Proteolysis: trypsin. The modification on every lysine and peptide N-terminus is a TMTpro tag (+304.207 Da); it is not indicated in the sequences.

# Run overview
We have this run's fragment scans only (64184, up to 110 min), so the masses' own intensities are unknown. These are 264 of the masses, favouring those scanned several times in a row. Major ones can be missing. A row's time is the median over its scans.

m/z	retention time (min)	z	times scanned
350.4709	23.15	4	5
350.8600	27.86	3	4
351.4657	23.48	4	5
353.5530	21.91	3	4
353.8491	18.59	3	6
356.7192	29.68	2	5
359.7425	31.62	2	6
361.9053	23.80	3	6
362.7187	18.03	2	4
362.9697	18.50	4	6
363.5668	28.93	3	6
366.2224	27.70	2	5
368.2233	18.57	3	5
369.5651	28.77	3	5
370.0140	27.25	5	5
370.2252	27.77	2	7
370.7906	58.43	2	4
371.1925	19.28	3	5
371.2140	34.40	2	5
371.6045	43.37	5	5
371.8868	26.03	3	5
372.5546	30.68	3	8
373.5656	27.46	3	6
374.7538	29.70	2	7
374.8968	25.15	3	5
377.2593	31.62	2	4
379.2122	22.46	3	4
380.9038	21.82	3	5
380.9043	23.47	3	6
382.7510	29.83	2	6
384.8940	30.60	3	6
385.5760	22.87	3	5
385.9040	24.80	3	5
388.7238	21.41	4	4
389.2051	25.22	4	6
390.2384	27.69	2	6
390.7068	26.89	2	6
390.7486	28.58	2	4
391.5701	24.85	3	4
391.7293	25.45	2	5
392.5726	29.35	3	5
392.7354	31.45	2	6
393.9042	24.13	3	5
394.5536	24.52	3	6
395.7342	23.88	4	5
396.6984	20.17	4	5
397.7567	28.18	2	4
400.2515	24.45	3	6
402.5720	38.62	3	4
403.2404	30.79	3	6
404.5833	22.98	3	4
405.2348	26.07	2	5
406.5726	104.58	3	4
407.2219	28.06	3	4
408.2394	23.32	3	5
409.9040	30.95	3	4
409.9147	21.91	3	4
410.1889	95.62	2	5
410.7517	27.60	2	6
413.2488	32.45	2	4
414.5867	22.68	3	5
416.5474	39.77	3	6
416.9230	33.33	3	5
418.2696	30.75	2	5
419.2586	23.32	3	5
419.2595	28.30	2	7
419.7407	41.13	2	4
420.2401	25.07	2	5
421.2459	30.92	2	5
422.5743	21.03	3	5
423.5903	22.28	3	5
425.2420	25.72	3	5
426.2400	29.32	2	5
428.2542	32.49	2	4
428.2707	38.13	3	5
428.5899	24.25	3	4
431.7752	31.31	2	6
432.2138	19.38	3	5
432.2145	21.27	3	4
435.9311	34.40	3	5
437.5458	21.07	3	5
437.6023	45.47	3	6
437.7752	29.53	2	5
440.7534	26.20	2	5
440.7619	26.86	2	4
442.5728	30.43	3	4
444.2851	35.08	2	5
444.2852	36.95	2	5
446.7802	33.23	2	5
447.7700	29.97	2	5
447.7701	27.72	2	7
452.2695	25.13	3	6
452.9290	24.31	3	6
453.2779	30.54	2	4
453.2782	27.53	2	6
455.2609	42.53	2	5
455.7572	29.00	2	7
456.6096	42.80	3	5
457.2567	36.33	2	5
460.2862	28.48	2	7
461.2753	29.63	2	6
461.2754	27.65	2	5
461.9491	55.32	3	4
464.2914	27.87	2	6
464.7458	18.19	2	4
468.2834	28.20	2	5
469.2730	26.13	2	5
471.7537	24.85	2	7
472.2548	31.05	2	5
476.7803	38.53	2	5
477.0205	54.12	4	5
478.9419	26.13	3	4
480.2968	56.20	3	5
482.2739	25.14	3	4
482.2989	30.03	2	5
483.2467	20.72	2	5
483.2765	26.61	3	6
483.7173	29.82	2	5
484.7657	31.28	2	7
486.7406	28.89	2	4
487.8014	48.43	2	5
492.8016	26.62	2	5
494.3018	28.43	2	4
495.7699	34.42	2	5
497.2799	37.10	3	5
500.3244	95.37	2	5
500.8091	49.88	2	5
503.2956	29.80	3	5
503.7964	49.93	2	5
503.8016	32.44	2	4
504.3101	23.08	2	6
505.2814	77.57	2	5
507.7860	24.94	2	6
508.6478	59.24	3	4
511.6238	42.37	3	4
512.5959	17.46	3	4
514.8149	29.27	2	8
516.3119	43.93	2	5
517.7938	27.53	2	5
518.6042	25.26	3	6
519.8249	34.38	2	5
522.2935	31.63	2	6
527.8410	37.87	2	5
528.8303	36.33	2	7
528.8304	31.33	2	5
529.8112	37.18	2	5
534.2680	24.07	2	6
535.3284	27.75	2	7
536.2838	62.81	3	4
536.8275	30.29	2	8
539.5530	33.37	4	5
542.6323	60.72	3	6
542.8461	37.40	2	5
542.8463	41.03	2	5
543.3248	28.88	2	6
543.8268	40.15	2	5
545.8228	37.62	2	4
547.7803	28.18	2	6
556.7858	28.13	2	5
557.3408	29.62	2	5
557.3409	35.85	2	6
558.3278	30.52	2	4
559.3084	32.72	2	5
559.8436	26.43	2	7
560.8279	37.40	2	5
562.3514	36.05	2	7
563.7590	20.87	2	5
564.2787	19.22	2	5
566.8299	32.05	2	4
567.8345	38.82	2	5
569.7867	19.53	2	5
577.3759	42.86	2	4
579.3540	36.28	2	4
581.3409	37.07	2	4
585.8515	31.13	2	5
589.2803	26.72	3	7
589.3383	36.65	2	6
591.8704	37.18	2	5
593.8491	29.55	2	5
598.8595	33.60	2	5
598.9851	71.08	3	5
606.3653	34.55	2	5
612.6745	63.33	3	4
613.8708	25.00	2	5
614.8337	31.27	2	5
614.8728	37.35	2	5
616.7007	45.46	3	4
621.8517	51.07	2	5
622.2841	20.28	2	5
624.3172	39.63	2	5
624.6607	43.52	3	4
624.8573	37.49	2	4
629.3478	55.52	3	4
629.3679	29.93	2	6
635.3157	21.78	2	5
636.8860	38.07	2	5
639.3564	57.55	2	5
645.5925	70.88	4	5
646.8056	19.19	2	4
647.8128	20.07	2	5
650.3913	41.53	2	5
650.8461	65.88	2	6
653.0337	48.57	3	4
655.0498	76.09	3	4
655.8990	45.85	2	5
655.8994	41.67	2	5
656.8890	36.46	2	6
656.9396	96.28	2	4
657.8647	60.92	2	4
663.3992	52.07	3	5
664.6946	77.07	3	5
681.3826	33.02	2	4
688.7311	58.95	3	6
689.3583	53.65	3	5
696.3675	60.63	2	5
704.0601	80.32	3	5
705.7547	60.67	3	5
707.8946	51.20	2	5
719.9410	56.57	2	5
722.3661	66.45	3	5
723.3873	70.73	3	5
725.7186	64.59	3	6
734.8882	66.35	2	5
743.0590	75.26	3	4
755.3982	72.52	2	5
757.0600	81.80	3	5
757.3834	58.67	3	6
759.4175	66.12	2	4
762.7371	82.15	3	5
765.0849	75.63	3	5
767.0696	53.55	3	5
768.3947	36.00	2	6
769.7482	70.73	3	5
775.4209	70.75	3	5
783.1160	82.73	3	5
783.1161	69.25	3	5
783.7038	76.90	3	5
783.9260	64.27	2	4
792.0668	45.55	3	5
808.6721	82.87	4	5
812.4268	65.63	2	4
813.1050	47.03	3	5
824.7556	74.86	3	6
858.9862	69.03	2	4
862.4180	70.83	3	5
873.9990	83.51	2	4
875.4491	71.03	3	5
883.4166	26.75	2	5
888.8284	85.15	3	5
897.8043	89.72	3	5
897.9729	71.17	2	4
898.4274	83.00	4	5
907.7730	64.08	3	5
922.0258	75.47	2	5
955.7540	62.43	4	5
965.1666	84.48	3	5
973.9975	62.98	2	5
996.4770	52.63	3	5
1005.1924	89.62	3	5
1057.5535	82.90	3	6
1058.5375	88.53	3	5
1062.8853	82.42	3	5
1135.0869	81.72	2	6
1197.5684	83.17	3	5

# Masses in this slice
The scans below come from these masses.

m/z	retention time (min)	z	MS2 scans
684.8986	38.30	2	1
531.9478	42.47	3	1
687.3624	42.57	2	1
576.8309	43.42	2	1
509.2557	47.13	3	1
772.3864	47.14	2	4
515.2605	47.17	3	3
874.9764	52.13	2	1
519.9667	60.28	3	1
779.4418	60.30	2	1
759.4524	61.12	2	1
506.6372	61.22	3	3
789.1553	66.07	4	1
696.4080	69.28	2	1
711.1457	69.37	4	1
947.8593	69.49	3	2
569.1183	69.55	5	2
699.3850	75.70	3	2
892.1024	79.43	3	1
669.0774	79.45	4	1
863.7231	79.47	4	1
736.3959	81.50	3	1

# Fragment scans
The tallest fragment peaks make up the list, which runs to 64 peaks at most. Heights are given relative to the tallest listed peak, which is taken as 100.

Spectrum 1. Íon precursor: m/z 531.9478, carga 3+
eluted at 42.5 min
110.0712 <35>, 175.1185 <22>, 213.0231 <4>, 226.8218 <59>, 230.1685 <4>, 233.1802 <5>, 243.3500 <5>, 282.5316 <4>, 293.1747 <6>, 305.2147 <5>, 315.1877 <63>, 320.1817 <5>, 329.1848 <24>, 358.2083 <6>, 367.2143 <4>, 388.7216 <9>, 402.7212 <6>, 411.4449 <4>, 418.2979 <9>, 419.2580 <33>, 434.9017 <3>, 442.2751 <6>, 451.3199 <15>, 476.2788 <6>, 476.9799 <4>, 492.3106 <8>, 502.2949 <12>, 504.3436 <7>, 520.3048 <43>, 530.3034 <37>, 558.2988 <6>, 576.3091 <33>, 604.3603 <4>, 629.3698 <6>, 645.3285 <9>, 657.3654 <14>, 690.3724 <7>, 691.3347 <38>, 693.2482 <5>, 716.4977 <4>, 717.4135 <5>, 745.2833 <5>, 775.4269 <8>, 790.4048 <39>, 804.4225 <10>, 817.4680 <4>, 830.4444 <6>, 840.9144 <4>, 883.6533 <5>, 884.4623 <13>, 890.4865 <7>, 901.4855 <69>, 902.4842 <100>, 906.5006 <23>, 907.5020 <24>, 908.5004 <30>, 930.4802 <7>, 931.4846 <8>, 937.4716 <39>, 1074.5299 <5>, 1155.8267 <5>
ID: NTHFVDSNLSR (very high)
Peak labels:
175.12,y_1 +R
576.31,y_5
691.33,y_6 +D
790.40,y_7 +V
937.47,y_8 +F
1074.53,y_9 +H
419.26,b_1 +N
520.30,b_2 +T
657.37,b_3 +H
329.18,b_3^2+
402.72,b_4^2+ +F
358.21,y_3-17
558.30,y_5-18
502.29,b_2-18
320.18,b_3-18^2+
492.31,a_2
629.37,a_3
110.07,imm(H)
305.21,tag ion

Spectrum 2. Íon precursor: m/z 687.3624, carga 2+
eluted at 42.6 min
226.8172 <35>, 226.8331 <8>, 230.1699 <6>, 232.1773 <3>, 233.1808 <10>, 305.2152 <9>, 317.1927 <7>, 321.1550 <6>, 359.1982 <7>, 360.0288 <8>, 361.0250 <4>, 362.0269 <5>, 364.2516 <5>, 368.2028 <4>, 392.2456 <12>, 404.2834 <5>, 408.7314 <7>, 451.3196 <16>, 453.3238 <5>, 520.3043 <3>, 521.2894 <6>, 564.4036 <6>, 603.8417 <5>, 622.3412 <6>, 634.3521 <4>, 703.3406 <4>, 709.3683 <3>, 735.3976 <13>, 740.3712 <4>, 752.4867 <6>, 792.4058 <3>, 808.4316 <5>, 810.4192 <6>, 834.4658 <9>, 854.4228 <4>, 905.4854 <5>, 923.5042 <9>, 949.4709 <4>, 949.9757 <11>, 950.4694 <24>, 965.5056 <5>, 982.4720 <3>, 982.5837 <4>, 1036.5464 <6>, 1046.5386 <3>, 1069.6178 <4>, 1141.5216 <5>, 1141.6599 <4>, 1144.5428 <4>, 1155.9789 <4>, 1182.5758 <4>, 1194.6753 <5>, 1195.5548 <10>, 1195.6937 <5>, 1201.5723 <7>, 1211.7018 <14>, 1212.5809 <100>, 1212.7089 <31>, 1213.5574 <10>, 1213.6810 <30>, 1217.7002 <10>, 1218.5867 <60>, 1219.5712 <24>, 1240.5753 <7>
ID: SQNTVMAYR (high)
Peak labels:
740.37,y_6
854.42,y_7 +N
982.47,y_8 +Q
392.25,b_1 +S
520.30,b_2 +Q
634.35,b_3 +N
735.40,b_4 +T
834.47,b_5 +V
965.51,b_6 +M
1036.55,b_7 +A
321.16,y_2-17
1182.58,b_8-17
364.25,a_1
305.22,tag ion

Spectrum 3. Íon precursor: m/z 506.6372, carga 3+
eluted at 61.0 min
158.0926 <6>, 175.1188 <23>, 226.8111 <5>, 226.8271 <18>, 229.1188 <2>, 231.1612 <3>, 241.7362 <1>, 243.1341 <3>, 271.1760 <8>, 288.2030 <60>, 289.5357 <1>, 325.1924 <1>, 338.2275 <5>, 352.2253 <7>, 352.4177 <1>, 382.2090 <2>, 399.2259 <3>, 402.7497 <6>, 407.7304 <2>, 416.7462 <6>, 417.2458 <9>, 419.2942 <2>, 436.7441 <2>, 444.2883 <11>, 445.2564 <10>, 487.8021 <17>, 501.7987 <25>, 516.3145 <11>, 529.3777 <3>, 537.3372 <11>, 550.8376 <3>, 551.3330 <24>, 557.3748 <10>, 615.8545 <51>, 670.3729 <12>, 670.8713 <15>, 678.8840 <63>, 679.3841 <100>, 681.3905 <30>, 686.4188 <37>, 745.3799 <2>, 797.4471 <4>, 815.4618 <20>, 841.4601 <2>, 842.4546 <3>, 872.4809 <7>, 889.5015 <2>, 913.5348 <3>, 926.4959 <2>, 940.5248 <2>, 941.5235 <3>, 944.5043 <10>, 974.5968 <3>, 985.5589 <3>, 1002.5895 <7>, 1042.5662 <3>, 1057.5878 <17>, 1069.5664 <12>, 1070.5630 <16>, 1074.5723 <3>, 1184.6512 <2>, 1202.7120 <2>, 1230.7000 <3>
ID: RLEEGLVELR (very high)
Peak labels:
175.12,y_1 +R
288.20,y_2 +L
417.25,y_3 +E
516.31,y_4 +V
686.42,y_6 +GL
815.46,y_7 +E
944.50,y_8 +E
1057.59,y_9 +L
231.16,b_1^2+ +R
352.23,b_3^2+ +LE
416.75,b_4^2+ +E
889.50,b_5 +G
445.26,b_5^2+
1002.59,b_6 +L
501.80,b_6^2+
551.33,b_7^2+ +V
1230.70,b_8 +E
615.85,b_8^2+
158.09,y_1-17
271.18,y_2-17
797.45,y_7-18
399.23,y_7-18^2+
926.50,y_8-18
557.37,b_2-17
872.48,b_5-17
436.74,b_5-17^2+
985.56,b_6-17
974.60,a_6
1202.71,a_8
229.12,internal-VE
243.13,internal-LE

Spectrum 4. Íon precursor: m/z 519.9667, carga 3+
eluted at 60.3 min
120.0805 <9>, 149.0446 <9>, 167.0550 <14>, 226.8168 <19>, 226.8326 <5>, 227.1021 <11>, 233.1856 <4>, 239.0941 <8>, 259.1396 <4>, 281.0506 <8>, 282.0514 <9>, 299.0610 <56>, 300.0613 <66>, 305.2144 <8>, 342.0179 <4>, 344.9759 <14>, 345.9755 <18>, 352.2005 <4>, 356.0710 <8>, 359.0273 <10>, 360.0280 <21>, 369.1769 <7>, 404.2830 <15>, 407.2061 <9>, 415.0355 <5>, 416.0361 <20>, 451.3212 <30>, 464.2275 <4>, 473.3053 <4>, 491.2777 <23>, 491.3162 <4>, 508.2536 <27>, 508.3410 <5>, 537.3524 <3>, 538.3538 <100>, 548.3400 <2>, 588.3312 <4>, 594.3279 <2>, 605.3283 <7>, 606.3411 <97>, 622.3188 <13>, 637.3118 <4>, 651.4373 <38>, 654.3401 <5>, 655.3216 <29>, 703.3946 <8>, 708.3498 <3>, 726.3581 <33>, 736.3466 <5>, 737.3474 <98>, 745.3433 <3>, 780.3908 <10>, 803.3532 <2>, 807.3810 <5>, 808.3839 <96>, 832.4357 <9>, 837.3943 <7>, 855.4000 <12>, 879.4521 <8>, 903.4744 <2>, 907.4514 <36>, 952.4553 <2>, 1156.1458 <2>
ID: GEMDAVISK (very high)
Peak labels:
451.32,y_1 +K
538.35,y_2 +S
651.44,y_3 +I
491.28,b_2 +GE
622.32,b_3 +M
737.35,b_4 +D
808.38,b_5 +A
907.45,b_6 +V
594.33,a_3
780.39,a_5
879.45,a_6
305.21,tag ion
Likely co-fragmented peptide: VSDPEAFTMTR (3+, m/z 519.94): y_3 407.21, b_2 491.32, y_4 508.25, b_3 606.34, y_5 655.32, b_4 703.39, y_6 726.36, b_5 832.44, y_7 855.40, b_6 903.47, y_8 952.46

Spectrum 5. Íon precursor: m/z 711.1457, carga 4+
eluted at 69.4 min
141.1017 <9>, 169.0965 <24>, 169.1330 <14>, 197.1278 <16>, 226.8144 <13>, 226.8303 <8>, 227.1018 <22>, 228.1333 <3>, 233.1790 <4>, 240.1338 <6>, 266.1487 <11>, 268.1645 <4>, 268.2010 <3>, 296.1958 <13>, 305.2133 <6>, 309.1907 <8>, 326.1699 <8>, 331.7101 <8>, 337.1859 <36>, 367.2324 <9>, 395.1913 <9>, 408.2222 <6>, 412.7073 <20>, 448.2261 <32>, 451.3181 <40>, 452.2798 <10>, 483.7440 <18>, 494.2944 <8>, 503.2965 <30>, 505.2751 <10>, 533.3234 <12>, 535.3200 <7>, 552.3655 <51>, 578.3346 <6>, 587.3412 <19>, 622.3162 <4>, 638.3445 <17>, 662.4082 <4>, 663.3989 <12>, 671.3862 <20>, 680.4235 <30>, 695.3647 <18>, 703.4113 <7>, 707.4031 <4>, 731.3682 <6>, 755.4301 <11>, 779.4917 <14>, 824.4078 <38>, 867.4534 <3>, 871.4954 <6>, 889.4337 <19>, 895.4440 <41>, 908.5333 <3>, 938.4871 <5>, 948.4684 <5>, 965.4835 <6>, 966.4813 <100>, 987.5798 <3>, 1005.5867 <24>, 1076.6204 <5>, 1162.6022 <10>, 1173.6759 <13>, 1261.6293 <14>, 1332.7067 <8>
ID: FGQ(deam)GEAAPVVAPAPAPAPEVQTK (very high)
Peak labels:
451.32,y_1 +K
552.37,y_2 +T
680.42,y_3 +Q
779.49,y_4 +V
908.53,y_5 +E
1005.59,y_6 +P
503.30,y_6^2+
1076.62,y_7 +A
1173.68,y_8 +P
587.34,y_8^2+
671.39,y_10^2+ +PA
755.43,y_12^2+ +PA
452.28,b_1 +F
638.34,b_3 +GQ(deam)
695.36,b_4 +G
824.41,b_5 +E
895.44,b_6 +A
966.48,b_7 +A
1162.60,b_9 +PV
1332.71,b_11 +VA
662.41,y_3-18
663.40,y_3-17
331.71,y_3-18^2+
987.58,y_6-18
494.29,y_6-18^2+
578.33,y_8-18^2+
948.47,b_7-18
867.45,a_6
938.49,a_7
141.10,internal-AP-28
169.10,internal-AP
169.13,internal-PV-28
197.13,internal-PV
227.10,internal-PE
228.13,internal-VQ
240.13,internal-AAP
266.15,internal-PAP
268.16,internal-APV
296.20,internal-PVV
326.17,internal-PEV
337.19,internal-APAP
367.23,internal-APVV
395.19,internal-PAPE
505.28,internal-PAPAPA
535.32,internal-PVVAPA
622.32,internal-PAPEVQ
305.21,tag ion

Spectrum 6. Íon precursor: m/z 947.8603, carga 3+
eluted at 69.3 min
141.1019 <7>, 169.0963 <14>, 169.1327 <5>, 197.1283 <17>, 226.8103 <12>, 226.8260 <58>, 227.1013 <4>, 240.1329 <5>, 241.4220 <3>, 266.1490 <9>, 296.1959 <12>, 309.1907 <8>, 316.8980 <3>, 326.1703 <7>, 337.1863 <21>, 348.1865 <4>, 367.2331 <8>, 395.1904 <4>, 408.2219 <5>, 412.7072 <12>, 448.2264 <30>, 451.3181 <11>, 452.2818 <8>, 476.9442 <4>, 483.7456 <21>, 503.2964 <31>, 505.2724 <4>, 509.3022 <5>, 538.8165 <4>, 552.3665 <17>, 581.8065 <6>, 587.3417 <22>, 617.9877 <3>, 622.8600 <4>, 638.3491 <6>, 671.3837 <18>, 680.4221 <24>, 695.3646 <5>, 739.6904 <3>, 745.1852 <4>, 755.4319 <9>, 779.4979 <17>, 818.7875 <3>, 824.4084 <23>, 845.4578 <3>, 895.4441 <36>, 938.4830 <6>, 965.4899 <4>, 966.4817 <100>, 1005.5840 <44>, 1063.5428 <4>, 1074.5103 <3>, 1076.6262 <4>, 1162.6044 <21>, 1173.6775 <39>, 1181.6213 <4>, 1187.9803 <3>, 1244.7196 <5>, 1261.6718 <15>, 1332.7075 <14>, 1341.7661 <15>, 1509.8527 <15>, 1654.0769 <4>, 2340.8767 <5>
The same neutral mass as scan 5, in a different charge state and at about the same time. Recurring here: scan 5's y_4, y_6, y_6^2+, y_7, y_8, y_8^2+, y_10^2+ and y_12^2+.
ID: FGQ(deam)GEAAPVVAPAPAPAPEVQTK (very high)
Peak labels:
451.32,y_1 +K
552.37,y_2 +T
680.42,y_3 +Q
779.50,y_4 +V
1005.58,y_6 +PE
503.30,y_6^2+
1076.63,y_7 +A
538.82,y_7^2+
1173.68,y_8 +P
587.34,y_8^2+
1244.72,y_9 +A
622.86,y_9^2+
1341.77,y_10 +P
671.38,y_10^2+
1509.85,y_12 +PA
755.43,y_12^2+
452.28,b_1 +F
509.30,b_2 +G
638.35,b_3 +Q(deam)
695.36,b_4 +G
824.41,b_5 +E
895.44,b_6 +A
966.48,b_7 +A
1063.54,b_8 +P
1162.60,b_9 +V
1261.67,b_10 +V
1332.71,b_11 +A
938.48,a_7
141.10,internal-AP-28
169.10,internal-AP
169.13,internal-PV-28
197.13,internal-PV
227.10,internal-PE
240.13,internal-AAP
266.15,internal-PAP
296.20,internal-PVV
326.17,internal-PEV
337.19,internal-APAP
367.23,internal-APVV
395.19,internal-PAPE
505.27,internal-PAPAPA

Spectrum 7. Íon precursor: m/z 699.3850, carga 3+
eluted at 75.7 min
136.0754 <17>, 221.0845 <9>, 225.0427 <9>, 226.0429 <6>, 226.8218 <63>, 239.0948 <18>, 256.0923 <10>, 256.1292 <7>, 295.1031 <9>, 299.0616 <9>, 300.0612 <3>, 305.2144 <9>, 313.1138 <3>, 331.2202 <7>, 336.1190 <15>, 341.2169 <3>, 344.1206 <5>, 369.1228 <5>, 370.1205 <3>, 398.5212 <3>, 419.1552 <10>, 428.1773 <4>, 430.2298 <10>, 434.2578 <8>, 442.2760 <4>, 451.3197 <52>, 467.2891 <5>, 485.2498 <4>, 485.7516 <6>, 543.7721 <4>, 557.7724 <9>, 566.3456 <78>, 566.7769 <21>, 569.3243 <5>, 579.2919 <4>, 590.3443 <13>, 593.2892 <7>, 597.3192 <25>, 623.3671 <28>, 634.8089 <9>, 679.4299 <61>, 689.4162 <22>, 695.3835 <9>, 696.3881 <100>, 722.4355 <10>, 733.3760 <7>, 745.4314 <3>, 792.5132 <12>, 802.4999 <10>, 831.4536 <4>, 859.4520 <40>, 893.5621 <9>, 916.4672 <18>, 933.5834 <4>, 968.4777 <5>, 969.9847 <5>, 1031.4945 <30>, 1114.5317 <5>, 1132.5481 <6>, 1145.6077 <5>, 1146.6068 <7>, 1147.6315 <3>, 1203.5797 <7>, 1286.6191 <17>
ID: EYVYGDTATLLDK (very high)
Peak labels:
451.32,y_1 +K
566.35,y_2 +D
679.43,y_3 +L
792.51,y_4 +L
893.56,y_5 +T
434.26,b_1 +E
597.32,b_2 +Y
696.39,b_3 +V
859.45,b_4 +Y
916.47,b_5 +G
1031.49,b_6 +D
1132.55,b_7 +T
1203.58,b_8 +A
1114.53,b_7-18
1286.62,b_9-18
569.32,a_2
831.45,a_4
336.12,internal-YGD
136.08,imm(Y)
305.21,tag ion

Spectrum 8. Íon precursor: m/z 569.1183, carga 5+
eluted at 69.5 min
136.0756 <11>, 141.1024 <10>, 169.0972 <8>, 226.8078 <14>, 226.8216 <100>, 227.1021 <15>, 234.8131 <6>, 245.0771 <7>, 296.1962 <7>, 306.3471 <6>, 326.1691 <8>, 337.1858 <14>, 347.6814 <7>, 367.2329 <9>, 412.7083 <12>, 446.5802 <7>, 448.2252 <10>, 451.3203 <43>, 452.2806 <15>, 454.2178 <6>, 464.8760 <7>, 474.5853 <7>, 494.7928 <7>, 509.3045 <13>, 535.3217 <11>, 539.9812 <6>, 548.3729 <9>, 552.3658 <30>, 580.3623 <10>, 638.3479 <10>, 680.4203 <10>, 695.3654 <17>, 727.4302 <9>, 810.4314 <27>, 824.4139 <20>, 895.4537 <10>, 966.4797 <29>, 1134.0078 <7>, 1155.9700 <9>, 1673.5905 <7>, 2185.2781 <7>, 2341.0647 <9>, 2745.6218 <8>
The same neutral mass as scan 5, in a different charge state and at about the same time. Recurring here: scan 5's b_3, b_4, b_5, b_6, b_7, y_1, y_2 and y_3.
ID: FGQ(deam)GEAAPVVAPAPAPAPEVQTK (high)
Peak labels:
451.32,y_1 +K
552.37,y_2 +T
680.42,y_3 +Q
452.28,b_1 +F
509.30,b_2 +G
638.35,b_3 +Q(deam)
695.37,b_4 +G
824.41,b_5 +E
895.45,b_6 +A
966.48,b_7 +A
494.79,y_6-17^2+
296.20,internal-PVV
326.17,internal-PEV
337.19,internal-APAP
367.23,internal-APVV
535.32,internal-PVVAPA

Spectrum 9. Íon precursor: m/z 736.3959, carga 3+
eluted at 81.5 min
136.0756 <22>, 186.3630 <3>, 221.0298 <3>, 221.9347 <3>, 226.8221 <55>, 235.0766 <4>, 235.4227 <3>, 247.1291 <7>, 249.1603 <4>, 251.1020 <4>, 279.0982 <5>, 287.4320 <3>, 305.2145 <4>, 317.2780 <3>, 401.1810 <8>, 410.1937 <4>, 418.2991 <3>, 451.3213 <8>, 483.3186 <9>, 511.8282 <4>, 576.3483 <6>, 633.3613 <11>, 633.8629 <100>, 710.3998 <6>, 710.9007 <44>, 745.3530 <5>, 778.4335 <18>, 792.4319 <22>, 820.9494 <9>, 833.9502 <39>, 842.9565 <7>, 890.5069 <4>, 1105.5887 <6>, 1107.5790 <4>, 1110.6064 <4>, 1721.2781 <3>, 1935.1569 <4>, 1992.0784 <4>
ID: LKDGEDPGYTLYDL (very high)
Peak labels:
247.13,y_2 +DL
410.19,y_3 +Y
418.30,b_1 +L
483.32,b_3^2+ +KD
511.83,b_4^2+ +G
576.35,b_5^2+ +E
633.86,b_6^2+ +D
710.90,b_8^2+ +PG
792.43,b_9^2+ +Y
842.96,b_10^2+ +T
833.95,b_10-18^2+
251.10,internal-YD-28
279.10,internal-YD
136.08,imm(Y)
305.21,tag ion

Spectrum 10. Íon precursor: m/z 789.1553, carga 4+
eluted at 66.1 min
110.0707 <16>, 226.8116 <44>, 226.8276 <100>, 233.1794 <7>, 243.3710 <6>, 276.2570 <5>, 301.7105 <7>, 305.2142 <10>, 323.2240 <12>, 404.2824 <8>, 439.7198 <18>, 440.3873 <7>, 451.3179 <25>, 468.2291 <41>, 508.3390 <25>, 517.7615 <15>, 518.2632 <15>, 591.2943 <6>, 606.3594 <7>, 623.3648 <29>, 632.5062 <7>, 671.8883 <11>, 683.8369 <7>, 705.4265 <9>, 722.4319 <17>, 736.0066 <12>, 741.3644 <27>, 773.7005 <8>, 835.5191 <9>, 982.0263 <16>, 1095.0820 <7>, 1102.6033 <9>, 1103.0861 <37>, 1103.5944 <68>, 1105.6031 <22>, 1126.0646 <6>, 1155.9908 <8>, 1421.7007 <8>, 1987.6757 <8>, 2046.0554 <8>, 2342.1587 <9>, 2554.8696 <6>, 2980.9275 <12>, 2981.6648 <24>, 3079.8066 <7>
ID: YDSAHGVFNADVSTEGHNLIVN(deam)GK (very high)
Peak labels:
451.32,y_1 +K
508.34,y_2 +G
623.36,y_3 +N(deam)
722.43,y_4 +V
835.52,y_5 +I
741.36,b_4
439.72,b_5^2+ +H
468.23,b_6^2+ +G
517.76,b_7^2+ +V
591.29,b_8^2+ +F
683.84,b_10^2+ +NA
736.01,b_18^3+
773.70,b_19^3+ +L
110.07,imm(H)
305.21,tag ion
518.26,b_7^2+ iso1

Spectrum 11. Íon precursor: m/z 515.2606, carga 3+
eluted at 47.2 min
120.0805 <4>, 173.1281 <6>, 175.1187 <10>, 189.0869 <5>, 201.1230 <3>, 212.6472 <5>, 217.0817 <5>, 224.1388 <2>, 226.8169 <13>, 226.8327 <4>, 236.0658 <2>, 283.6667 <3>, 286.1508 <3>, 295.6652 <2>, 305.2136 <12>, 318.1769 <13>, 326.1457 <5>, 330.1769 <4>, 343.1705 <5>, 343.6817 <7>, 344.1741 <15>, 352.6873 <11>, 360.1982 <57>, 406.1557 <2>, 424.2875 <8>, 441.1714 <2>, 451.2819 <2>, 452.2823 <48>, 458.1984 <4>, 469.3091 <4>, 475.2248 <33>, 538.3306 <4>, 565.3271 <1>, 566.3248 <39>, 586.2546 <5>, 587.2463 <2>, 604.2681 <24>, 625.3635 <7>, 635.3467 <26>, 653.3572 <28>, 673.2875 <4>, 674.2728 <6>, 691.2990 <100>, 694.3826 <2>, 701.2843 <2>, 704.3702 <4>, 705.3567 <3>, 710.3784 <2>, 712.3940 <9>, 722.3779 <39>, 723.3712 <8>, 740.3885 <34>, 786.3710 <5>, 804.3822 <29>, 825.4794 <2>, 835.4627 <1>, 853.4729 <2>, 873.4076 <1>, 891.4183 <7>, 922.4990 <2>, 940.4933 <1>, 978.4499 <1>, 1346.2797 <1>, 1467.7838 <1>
ID: FNSSLSEDGQR (very high)
Peak labels:
175.12,y_1 +R
360.20,y_3 +GQ
475.22,y_4 +D
604.27,y_5 +E
691.30,y_6 +S
804.38,y_7 +L
891.42,y_8 +S
978.45,y_9 +S
452.28,b_1 +F
566.32,b_2 +N
653.36,b_3 +S
740.39,b_4 +S
853.47,b_5 +L
286.15,y_2-17
343.17,y_3-17
458.20,y_4-17
586.25,y_5-18
587.25,y_5-17
673.29,y_6-18
674.27,y_6-17
786.37,y_7-18
873.41,y_8-18
635.35,b_3-18
722.38,b_4-18
835.46,b_5-18
922.50,b_6-18
424.29,a_1
538.33,a_2
625.36,a_3
712.39,a_4
825.48,a_5
173.13,internal-SL-28
189.09,internal-SE-28
201.12,internal-SL
217.08,internal-SE
120.08,imm(F)
305.21,tag ion

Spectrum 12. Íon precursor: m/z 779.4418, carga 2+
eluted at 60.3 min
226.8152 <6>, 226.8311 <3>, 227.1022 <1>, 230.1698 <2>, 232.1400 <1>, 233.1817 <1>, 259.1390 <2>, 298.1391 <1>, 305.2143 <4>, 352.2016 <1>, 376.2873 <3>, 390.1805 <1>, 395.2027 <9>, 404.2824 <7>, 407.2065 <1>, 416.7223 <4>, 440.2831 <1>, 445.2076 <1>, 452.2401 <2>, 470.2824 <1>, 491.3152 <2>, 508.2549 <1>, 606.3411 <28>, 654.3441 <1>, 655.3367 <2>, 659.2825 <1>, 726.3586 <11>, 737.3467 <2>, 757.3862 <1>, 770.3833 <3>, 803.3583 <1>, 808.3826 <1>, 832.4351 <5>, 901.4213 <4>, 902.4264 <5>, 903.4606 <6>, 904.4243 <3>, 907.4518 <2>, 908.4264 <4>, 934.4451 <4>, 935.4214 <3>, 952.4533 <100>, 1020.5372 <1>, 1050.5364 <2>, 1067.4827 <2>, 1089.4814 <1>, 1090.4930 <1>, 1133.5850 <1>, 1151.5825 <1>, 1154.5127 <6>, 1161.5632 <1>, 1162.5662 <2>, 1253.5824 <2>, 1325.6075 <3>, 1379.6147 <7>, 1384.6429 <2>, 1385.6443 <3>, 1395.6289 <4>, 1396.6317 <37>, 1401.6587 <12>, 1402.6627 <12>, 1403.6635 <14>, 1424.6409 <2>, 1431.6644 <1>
The same neutral mass as scan 4, at another charge and at about the same time. Shared peaks include scan 4's b_4, b_5 and b_6.
ID: GEMDAVISK (high)
Peak labels:
737.35,b_4
808.38,b_5 +A
907.45,b_6 +V
1020.54,b_7 +I
305.21,tag ion

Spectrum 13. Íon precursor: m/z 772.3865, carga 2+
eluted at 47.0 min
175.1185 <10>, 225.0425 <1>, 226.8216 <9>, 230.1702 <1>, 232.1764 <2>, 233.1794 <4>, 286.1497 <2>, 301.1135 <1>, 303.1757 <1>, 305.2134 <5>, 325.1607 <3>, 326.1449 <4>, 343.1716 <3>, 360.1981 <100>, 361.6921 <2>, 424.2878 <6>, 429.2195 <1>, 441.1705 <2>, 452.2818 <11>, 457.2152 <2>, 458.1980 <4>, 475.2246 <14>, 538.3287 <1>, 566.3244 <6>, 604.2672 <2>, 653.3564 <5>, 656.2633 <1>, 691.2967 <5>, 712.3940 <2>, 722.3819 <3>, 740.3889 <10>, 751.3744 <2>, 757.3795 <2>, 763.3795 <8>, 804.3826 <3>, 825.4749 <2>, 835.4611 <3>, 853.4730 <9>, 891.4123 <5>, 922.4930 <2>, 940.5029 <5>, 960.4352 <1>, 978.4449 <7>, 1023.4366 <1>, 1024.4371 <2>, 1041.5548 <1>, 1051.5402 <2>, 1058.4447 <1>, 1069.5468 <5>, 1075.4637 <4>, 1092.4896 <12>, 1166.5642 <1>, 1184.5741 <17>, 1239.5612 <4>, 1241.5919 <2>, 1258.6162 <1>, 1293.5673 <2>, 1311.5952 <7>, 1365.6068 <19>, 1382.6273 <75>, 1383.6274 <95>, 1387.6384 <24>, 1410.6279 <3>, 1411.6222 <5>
The same neutral mass as scan 11, in a different charge state and at about the same time. Recurring here: scan 11's y_1, y_3, y_4, y_5, y_6, y_7, y_8 and y_9.
ID: FNSSLSEDGQR (very high)
Peak labels:
175.12,y_1 +R
303.18,y_2 +Q
360.20,y_3 +G
475.22,y_4 +D
604.27,y_5 +E
691.30,y_6 +S
804.38,y_7 +L
891.41,y_8 +S
978.44,y_9 +S
1092.49,y_10 +N
452.28,b_1 +F
566.32,b_2 +N
653.36,b_3 +S
740.39,b_4 +S
853.47,b_5 +L
940.50,b_6 +S
1069.55,b_7 +E
1184.57,b_8 +D
1241.59,b_9 +G
286.15,y_2-17
343.17,y_3-17
457.22,y_4-18
458.20,y_4-17
960.44,y_9-18
1075.46,y_10-17
722.38,b_4-18
835.46,b_5-18
922.49,b_6-18
1051.54,b_7-18
1166.56,b_8-18
424.29,a_1
538.33,a_2
712.39,a_4
825.47,a_5
1041.55,a_7
763.38,precursor-18^2+
301.11,internal-DGQ
305.21,tag ion

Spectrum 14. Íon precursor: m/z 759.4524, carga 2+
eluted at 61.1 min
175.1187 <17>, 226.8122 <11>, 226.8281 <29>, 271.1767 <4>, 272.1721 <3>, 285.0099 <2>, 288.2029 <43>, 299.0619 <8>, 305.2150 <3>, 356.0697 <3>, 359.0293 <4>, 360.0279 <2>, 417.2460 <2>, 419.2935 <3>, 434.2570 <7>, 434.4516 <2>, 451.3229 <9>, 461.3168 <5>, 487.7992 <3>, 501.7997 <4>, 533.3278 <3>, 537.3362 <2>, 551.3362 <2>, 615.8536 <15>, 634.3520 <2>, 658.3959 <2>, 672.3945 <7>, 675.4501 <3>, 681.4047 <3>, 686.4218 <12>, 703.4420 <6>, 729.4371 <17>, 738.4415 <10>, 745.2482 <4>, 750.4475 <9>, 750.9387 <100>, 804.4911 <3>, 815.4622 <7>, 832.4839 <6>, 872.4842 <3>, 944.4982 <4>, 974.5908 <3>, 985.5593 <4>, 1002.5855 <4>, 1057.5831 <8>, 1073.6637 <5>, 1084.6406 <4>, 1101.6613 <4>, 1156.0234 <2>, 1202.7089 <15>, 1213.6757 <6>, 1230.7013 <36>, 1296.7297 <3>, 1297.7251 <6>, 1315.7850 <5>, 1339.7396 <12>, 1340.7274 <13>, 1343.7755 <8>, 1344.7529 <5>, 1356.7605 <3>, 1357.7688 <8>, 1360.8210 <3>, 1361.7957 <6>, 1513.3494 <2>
Same neutral mass as scan 3, at another charge and at about the same time. Shared peaks include that scan's b_8^2+, y_1, y_2, y_3, y_6, y_7, y_8 and y_9.
ID: RLEEGLVELR (very high)
Peak labels:
175.12,y_1 +R
288.20,y_2 +L
417.25,y_3 +E
686.42,y_6 +GLV
815.46,y_7 +E
944.50,y_8 +E
1057.58,y_9 +L
461.32,b_1 +R
703.44,b_3 +LE
832.48,b_4 +E
1002.59,b_6 +GL
501.80,b_6^2+
1101.66,b_7 +V
551.34,b_7^2+
1230.70,b_8 +E
615.85,b_8^2+
1343.78,b_9 +L
672.39,b_9^2+
271.18,y_2-17
872.48,b_5-17
985.56,b_6-17
1084.64,b_7-17
1213.68,b_8-17
675.45,a_3
804.49,a_4
974.59,a_6
1073.66,a_7
1202.71,a_8
1315.79,a_9
750.45,precursor-18^2+
750.94,precursor-17^2+
305.22,tag ion

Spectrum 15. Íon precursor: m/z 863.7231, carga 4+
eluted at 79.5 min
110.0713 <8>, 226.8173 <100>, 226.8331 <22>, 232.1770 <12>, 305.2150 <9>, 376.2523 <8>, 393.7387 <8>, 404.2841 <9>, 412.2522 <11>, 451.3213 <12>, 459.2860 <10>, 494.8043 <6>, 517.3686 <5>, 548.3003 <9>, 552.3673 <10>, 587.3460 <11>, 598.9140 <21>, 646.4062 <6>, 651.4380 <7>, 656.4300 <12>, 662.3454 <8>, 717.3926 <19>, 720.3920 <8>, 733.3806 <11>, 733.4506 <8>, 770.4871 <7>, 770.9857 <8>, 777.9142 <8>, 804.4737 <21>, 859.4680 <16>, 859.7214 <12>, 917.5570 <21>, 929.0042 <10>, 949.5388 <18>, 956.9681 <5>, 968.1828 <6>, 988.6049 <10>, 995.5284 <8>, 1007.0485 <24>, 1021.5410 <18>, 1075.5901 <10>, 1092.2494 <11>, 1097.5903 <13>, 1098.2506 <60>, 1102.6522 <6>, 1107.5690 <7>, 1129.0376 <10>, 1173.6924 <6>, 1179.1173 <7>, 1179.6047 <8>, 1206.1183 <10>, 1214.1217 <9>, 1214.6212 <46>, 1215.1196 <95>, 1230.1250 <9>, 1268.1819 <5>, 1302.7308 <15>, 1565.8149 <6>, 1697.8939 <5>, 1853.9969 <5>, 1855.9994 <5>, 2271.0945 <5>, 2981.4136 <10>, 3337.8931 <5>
ID: VLESAIANAEHN(deam)DGADIDDLKVTK (very high)
Peak labels:
451.32,y_1 +K
552.37,y_2 +T
651.44,y_3 +V
598.91,y_5^2+ +LK
656.43,y_6^2+ +D
770.49,y_8^2+ +ID
949.54,y_12^2+
1007.05,y_13^2+ +N(deam)
1075.59,y_14^2+ +H
717.39,y_14^3+
1268.18,y_18^2+
404.28,b_1 +V
517.37,b_2 +L
646.41,b_3 +E
733.45,b_4 +S
804.47,b_5 +A
917.56,b_6 +I
988.60,b_7 +A
1102.65,b_8 +N
1173.69,b_9 +A
1302.73,b_10 +E
720.39,b_11^2+ +H
777.91,b_12^2+ +N(deam)
956.97,b_16^2+
859.47,precursor-17^4+
110.07,imm(H)
305.22,tag ion
770.99,y_8^2+ iso1
859.72,precursor-17^4+ iso1

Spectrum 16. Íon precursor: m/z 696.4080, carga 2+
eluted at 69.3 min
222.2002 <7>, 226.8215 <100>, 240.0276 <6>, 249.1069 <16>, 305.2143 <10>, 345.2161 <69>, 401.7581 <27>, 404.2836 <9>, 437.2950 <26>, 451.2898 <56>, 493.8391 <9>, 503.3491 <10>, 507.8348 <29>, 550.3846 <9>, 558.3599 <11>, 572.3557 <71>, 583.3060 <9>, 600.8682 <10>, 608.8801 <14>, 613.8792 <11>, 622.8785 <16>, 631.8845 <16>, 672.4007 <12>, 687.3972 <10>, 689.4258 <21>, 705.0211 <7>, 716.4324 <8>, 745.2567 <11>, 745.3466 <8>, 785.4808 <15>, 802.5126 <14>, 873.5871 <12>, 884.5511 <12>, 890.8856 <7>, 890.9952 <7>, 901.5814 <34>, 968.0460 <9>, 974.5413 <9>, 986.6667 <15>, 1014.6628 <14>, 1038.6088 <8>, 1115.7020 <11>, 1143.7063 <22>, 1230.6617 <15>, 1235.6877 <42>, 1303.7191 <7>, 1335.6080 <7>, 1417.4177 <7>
ID: RIDLVIETE (high)
Peak labels:
249.11,y_2 +TE
689.43,b_3 +RID
802.51,b_4 +L
401.76,b_4^2+
901.58,b_5 +V
451.29,b_5^2+
1014.66,b_6 +I
507.83,b_6^2+
1143.71,b_7 +E
572.36,b_7^2+
622.88,b_8^2+ +T
672.40,b_3-17
785.48,b_4-17
884.55,b_5-17
613.88,b_8-18^2+
873.59,a_5
986.67,a_6
1115.70,a_7
687.40,precursor-18^2+
305.21,tag ion

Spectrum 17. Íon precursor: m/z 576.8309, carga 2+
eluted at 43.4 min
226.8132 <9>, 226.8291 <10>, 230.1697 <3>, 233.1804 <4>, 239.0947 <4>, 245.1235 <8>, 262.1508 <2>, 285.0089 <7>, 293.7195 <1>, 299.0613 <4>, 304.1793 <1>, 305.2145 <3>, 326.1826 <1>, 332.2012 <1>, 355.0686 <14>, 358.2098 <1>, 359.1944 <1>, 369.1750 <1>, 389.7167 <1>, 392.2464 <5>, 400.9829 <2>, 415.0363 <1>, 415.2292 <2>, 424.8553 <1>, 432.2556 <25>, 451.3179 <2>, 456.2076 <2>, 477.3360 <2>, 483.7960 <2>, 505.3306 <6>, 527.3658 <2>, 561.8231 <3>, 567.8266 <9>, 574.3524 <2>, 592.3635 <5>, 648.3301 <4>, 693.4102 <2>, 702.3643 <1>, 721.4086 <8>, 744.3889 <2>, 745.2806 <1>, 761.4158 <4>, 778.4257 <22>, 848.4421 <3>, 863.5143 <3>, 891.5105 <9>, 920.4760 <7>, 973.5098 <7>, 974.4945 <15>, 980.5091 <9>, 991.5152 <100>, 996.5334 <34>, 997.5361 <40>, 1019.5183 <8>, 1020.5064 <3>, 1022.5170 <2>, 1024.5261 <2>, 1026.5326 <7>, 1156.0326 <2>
ID: SISEGLSR (very high)
Peak labels:
262.15,y_2 +SR
432.26,y_4 +GL
648.33,y_6 +SE
761.42,y_7 +I
392.25,b_1 +S
505.33,b_2 +I
592.36,b_3 +S
721.41,b_4 +E
778.43,b_5 +G
891.51,b_6 +L
245.12,y_2-17
358.21,y_3-17
415.23,y_4-17
744.39,y_7-17
574.35,b_3-18
477.34,a_2
693.41,a_4
863.51,a_6
567.83,precursor-18^2+
305.21,tag ion

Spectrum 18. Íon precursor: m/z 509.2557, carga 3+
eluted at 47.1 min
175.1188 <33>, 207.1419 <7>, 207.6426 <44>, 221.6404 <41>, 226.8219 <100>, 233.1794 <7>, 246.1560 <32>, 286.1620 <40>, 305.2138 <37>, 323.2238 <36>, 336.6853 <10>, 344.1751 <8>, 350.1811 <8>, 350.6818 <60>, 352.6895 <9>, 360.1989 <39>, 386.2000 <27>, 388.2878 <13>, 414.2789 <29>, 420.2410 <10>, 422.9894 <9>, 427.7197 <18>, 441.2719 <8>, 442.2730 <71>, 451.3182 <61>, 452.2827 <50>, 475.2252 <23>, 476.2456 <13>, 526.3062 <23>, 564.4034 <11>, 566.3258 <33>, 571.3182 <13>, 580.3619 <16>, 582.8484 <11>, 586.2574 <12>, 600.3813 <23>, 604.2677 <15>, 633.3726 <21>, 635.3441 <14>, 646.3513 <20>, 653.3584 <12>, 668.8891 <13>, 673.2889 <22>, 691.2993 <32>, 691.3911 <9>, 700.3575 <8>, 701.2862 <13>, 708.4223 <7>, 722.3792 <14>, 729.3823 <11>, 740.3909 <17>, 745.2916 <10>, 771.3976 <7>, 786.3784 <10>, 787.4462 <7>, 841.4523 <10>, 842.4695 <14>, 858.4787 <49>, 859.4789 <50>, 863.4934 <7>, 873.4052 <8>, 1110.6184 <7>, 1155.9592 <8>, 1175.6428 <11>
Compared with scan 13, the neutral mass is about 18.01 Da lighter. The peaks in common include scan 13's b_1, b_2, b_3, b_4, y_1, y_3, y_4 and y_5. Shifted by that mass: that scan's y_6 to 673.29, y_7 to 786.38, y_8 to 873.41.
ID: FNSSLS(-h2o)EDGQR (moderate); FNSS(-h2o)LSEDGQR (very low)
Peak labels (first sequence):
175.12,y_1 +R
360.20,y_3 +GQ
475.23,y_4 +D
604.27,y_5 +E
673.29,y_6 +S(-h2o)
786.38,y_7 +L
873.41,y_8 +S
452.28,b_1 +F
566.33,b_2 +N
653.36,b_3 +S
740.39,b_4 +S
586.26,y_5-18
635.34,b_3-18
722.38,b_4-18
305.21,tag ion

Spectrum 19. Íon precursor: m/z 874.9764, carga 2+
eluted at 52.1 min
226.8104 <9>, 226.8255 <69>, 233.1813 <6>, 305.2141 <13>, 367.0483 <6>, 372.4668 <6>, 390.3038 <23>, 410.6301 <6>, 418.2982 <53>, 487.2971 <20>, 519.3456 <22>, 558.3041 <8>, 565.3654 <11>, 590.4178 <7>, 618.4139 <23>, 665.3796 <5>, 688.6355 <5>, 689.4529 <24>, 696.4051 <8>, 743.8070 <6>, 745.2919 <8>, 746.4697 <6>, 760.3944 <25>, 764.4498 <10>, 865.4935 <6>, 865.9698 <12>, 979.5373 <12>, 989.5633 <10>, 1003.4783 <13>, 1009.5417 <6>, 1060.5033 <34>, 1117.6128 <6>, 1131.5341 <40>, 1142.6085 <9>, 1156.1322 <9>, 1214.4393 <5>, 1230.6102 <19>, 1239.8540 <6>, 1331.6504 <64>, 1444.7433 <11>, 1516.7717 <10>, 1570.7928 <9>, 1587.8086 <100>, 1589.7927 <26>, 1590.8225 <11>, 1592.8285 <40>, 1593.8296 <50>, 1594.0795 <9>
ID: ITVAGGGESGQ(deam)AGAIR (high)
Peak labels:
487.30,y_5
760.39,y_8 +SGQ(deam)
1003.48,y_11 +GGE
1060.50,y_12 +G
1131.53,y_13 +A
1230.61,y_14 +V
1331.65,y_15 +T
418.30,b_1 +I
519.35,b_2 +T
618.41,b_3 +V
689.45,b_4 +A
746.47,b_5 +G
989.56,b_8 +GGE
1444.74,b_14-17
390.30,a_1
590.42,a_3
865.97,precursor-18^2+
305.21,tag ion

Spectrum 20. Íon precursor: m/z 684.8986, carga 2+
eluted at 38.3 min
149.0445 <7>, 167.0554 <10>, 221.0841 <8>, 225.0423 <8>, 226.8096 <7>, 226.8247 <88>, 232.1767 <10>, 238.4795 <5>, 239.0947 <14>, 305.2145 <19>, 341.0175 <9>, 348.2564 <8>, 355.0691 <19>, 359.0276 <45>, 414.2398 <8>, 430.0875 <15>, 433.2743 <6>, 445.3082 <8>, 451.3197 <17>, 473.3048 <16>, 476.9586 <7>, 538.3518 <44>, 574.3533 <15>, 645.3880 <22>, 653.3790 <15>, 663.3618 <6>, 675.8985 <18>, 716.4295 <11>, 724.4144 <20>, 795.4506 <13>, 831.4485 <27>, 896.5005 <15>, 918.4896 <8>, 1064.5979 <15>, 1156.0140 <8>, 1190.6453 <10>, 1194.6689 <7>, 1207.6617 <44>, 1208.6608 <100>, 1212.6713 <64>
ID: PATAADSK (high)
Peak labels:
451.32,y_1 +K
538.35,y_2 +S
653.38,y_3 +D
724.41,y_4 +A
795.45,y_5 +A
896.50,y_6 +T
473.30,b_2 +PA
574.35,b_3 +T
645.39,b_4 +A
716.43,b_5 +A
831.45,b_6 +D
918.49,b_7 +S
445.31,a_2
675.90,precursor-18^2+
305.21,tag ion

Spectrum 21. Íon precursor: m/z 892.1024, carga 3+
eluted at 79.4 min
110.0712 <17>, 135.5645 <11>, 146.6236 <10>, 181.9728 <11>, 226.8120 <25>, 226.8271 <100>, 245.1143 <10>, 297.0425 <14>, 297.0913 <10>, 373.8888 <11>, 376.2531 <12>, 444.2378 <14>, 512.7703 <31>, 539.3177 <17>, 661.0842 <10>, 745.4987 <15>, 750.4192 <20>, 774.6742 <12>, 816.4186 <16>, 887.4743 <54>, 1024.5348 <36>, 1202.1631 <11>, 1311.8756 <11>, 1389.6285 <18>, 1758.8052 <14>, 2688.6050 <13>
ID: AYYNVDDEDFIHHEVSLFR with an M+1 precursor (high)
Peak labels:
750.42,y_6
887.47,y_7 +H
444.24,y_7^2+
1024.53,y_8 +H
512.77,y_8^2+
1758.81,y_14
376.25,b_1 +A
539.32,b_2 +Y
816.42,b_4 +YN
1389.63,b_9
110.07,imm(H)

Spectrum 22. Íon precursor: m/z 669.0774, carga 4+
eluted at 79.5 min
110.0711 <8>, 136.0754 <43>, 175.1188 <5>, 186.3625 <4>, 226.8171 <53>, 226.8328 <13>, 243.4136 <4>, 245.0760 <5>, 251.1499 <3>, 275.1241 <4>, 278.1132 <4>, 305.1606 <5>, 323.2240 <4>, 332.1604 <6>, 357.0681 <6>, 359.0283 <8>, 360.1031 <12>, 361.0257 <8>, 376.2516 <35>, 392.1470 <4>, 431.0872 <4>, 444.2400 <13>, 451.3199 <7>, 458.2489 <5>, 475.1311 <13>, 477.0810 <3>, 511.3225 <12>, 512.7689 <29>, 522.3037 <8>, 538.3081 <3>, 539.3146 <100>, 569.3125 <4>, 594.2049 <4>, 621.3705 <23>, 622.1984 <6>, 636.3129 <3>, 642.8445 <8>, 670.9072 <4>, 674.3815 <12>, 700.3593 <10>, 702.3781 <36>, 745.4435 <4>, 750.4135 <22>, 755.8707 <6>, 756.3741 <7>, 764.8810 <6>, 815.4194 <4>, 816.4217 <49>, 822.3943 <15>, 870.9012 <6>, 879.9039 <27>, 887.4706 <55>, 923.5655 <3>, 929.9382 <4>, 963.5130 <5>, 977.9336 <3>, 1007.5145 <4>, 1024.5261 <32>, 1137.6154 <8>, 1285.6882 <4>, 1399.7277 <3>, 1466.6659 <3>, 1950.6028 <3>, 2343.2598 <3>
ID: AYYNVDDEDFIHHEVSLFR (very high)
Peak labels:
175.12,y_1 +R
522.30,y_4 +SLF
621.37,y_5 +V
750.41,y_6 +E
887.47,y_7 +H
444.24,y_7^2+
1024.53,y_8 +H
512.77,y_8^2+
1137.62,y_9 +I
569.31,y_9^2+
642.84,y_10^2+ +F
700.36,y_11^2+ +D
764.88,y_12^2+ +E
822.39,y_13^2+ +D
879.90,y_14^2+ +D
376.25,b_1 +A
539.31,b_2 +Y
702.38,b_3 +Y
816.42,b_4 +N
305.16,y_2-17
1007.51,y_8-17
755.87,y_12-18^2+
756.37,y_12-17^2+
870.90,y_14-18^2+
511.32,a_2
674.38,a_3
245.08,internal-DE
251.15,internal-IH
275.12,internal-HH
278.11,internal-YN
360.10,internal-DDE
392.15,internal-EDF
475.13,internal-DDED
110.07,imm(H)
136.08,imm(Y)

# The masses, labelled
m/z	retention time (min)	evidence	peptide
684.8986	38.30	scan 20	PATAADSK
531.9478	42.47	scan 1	NTHFVDSNLSR
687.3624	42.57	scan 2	SQNTVMAYR
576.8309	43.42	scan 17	SISEGLSR
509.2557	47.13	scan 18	FNSSLS(-h2o)EDGQR (uncertain)
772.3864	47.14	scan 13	FNSSLSEDGQR
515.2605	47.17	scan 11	FNSSLSEDGQR
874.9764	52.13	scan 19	ITVAGGGESGQ(deam)AGAIR
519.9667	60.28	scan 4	GEMDAVISK
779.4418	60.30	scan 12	GEMDAVISK
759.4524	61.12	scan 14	RLEEGLVELR
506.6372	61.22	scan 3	RLEEGLVELR
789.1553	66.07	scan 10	YDSAHGVFNADVSTEGHNLIVN(deam)GK
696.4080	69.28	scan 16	RIDLVIETE
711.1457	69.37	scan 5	FGQ(deam)GEAAPVVAPAPAPAPEVQTK
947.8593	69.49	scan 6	FGQ(deam)GEAAPVVAPAPAPAPEVQTK
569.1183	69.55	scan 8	FGQ(deam)GEAAPVVAPAPAPAPEVQTK
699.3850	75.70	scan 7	EYVYGDTATLLDK
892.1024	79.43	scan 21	AYYNVDDEDFIHHEVSLFR with an M+1 precursor
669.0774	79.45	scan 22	AYYNVDDEDFIHHEVSLFR
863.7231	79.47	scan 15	VLESAIANAEHN(deam)DGADIDDLKVTK
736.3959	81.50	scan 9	LKDGEDPGYTLYDL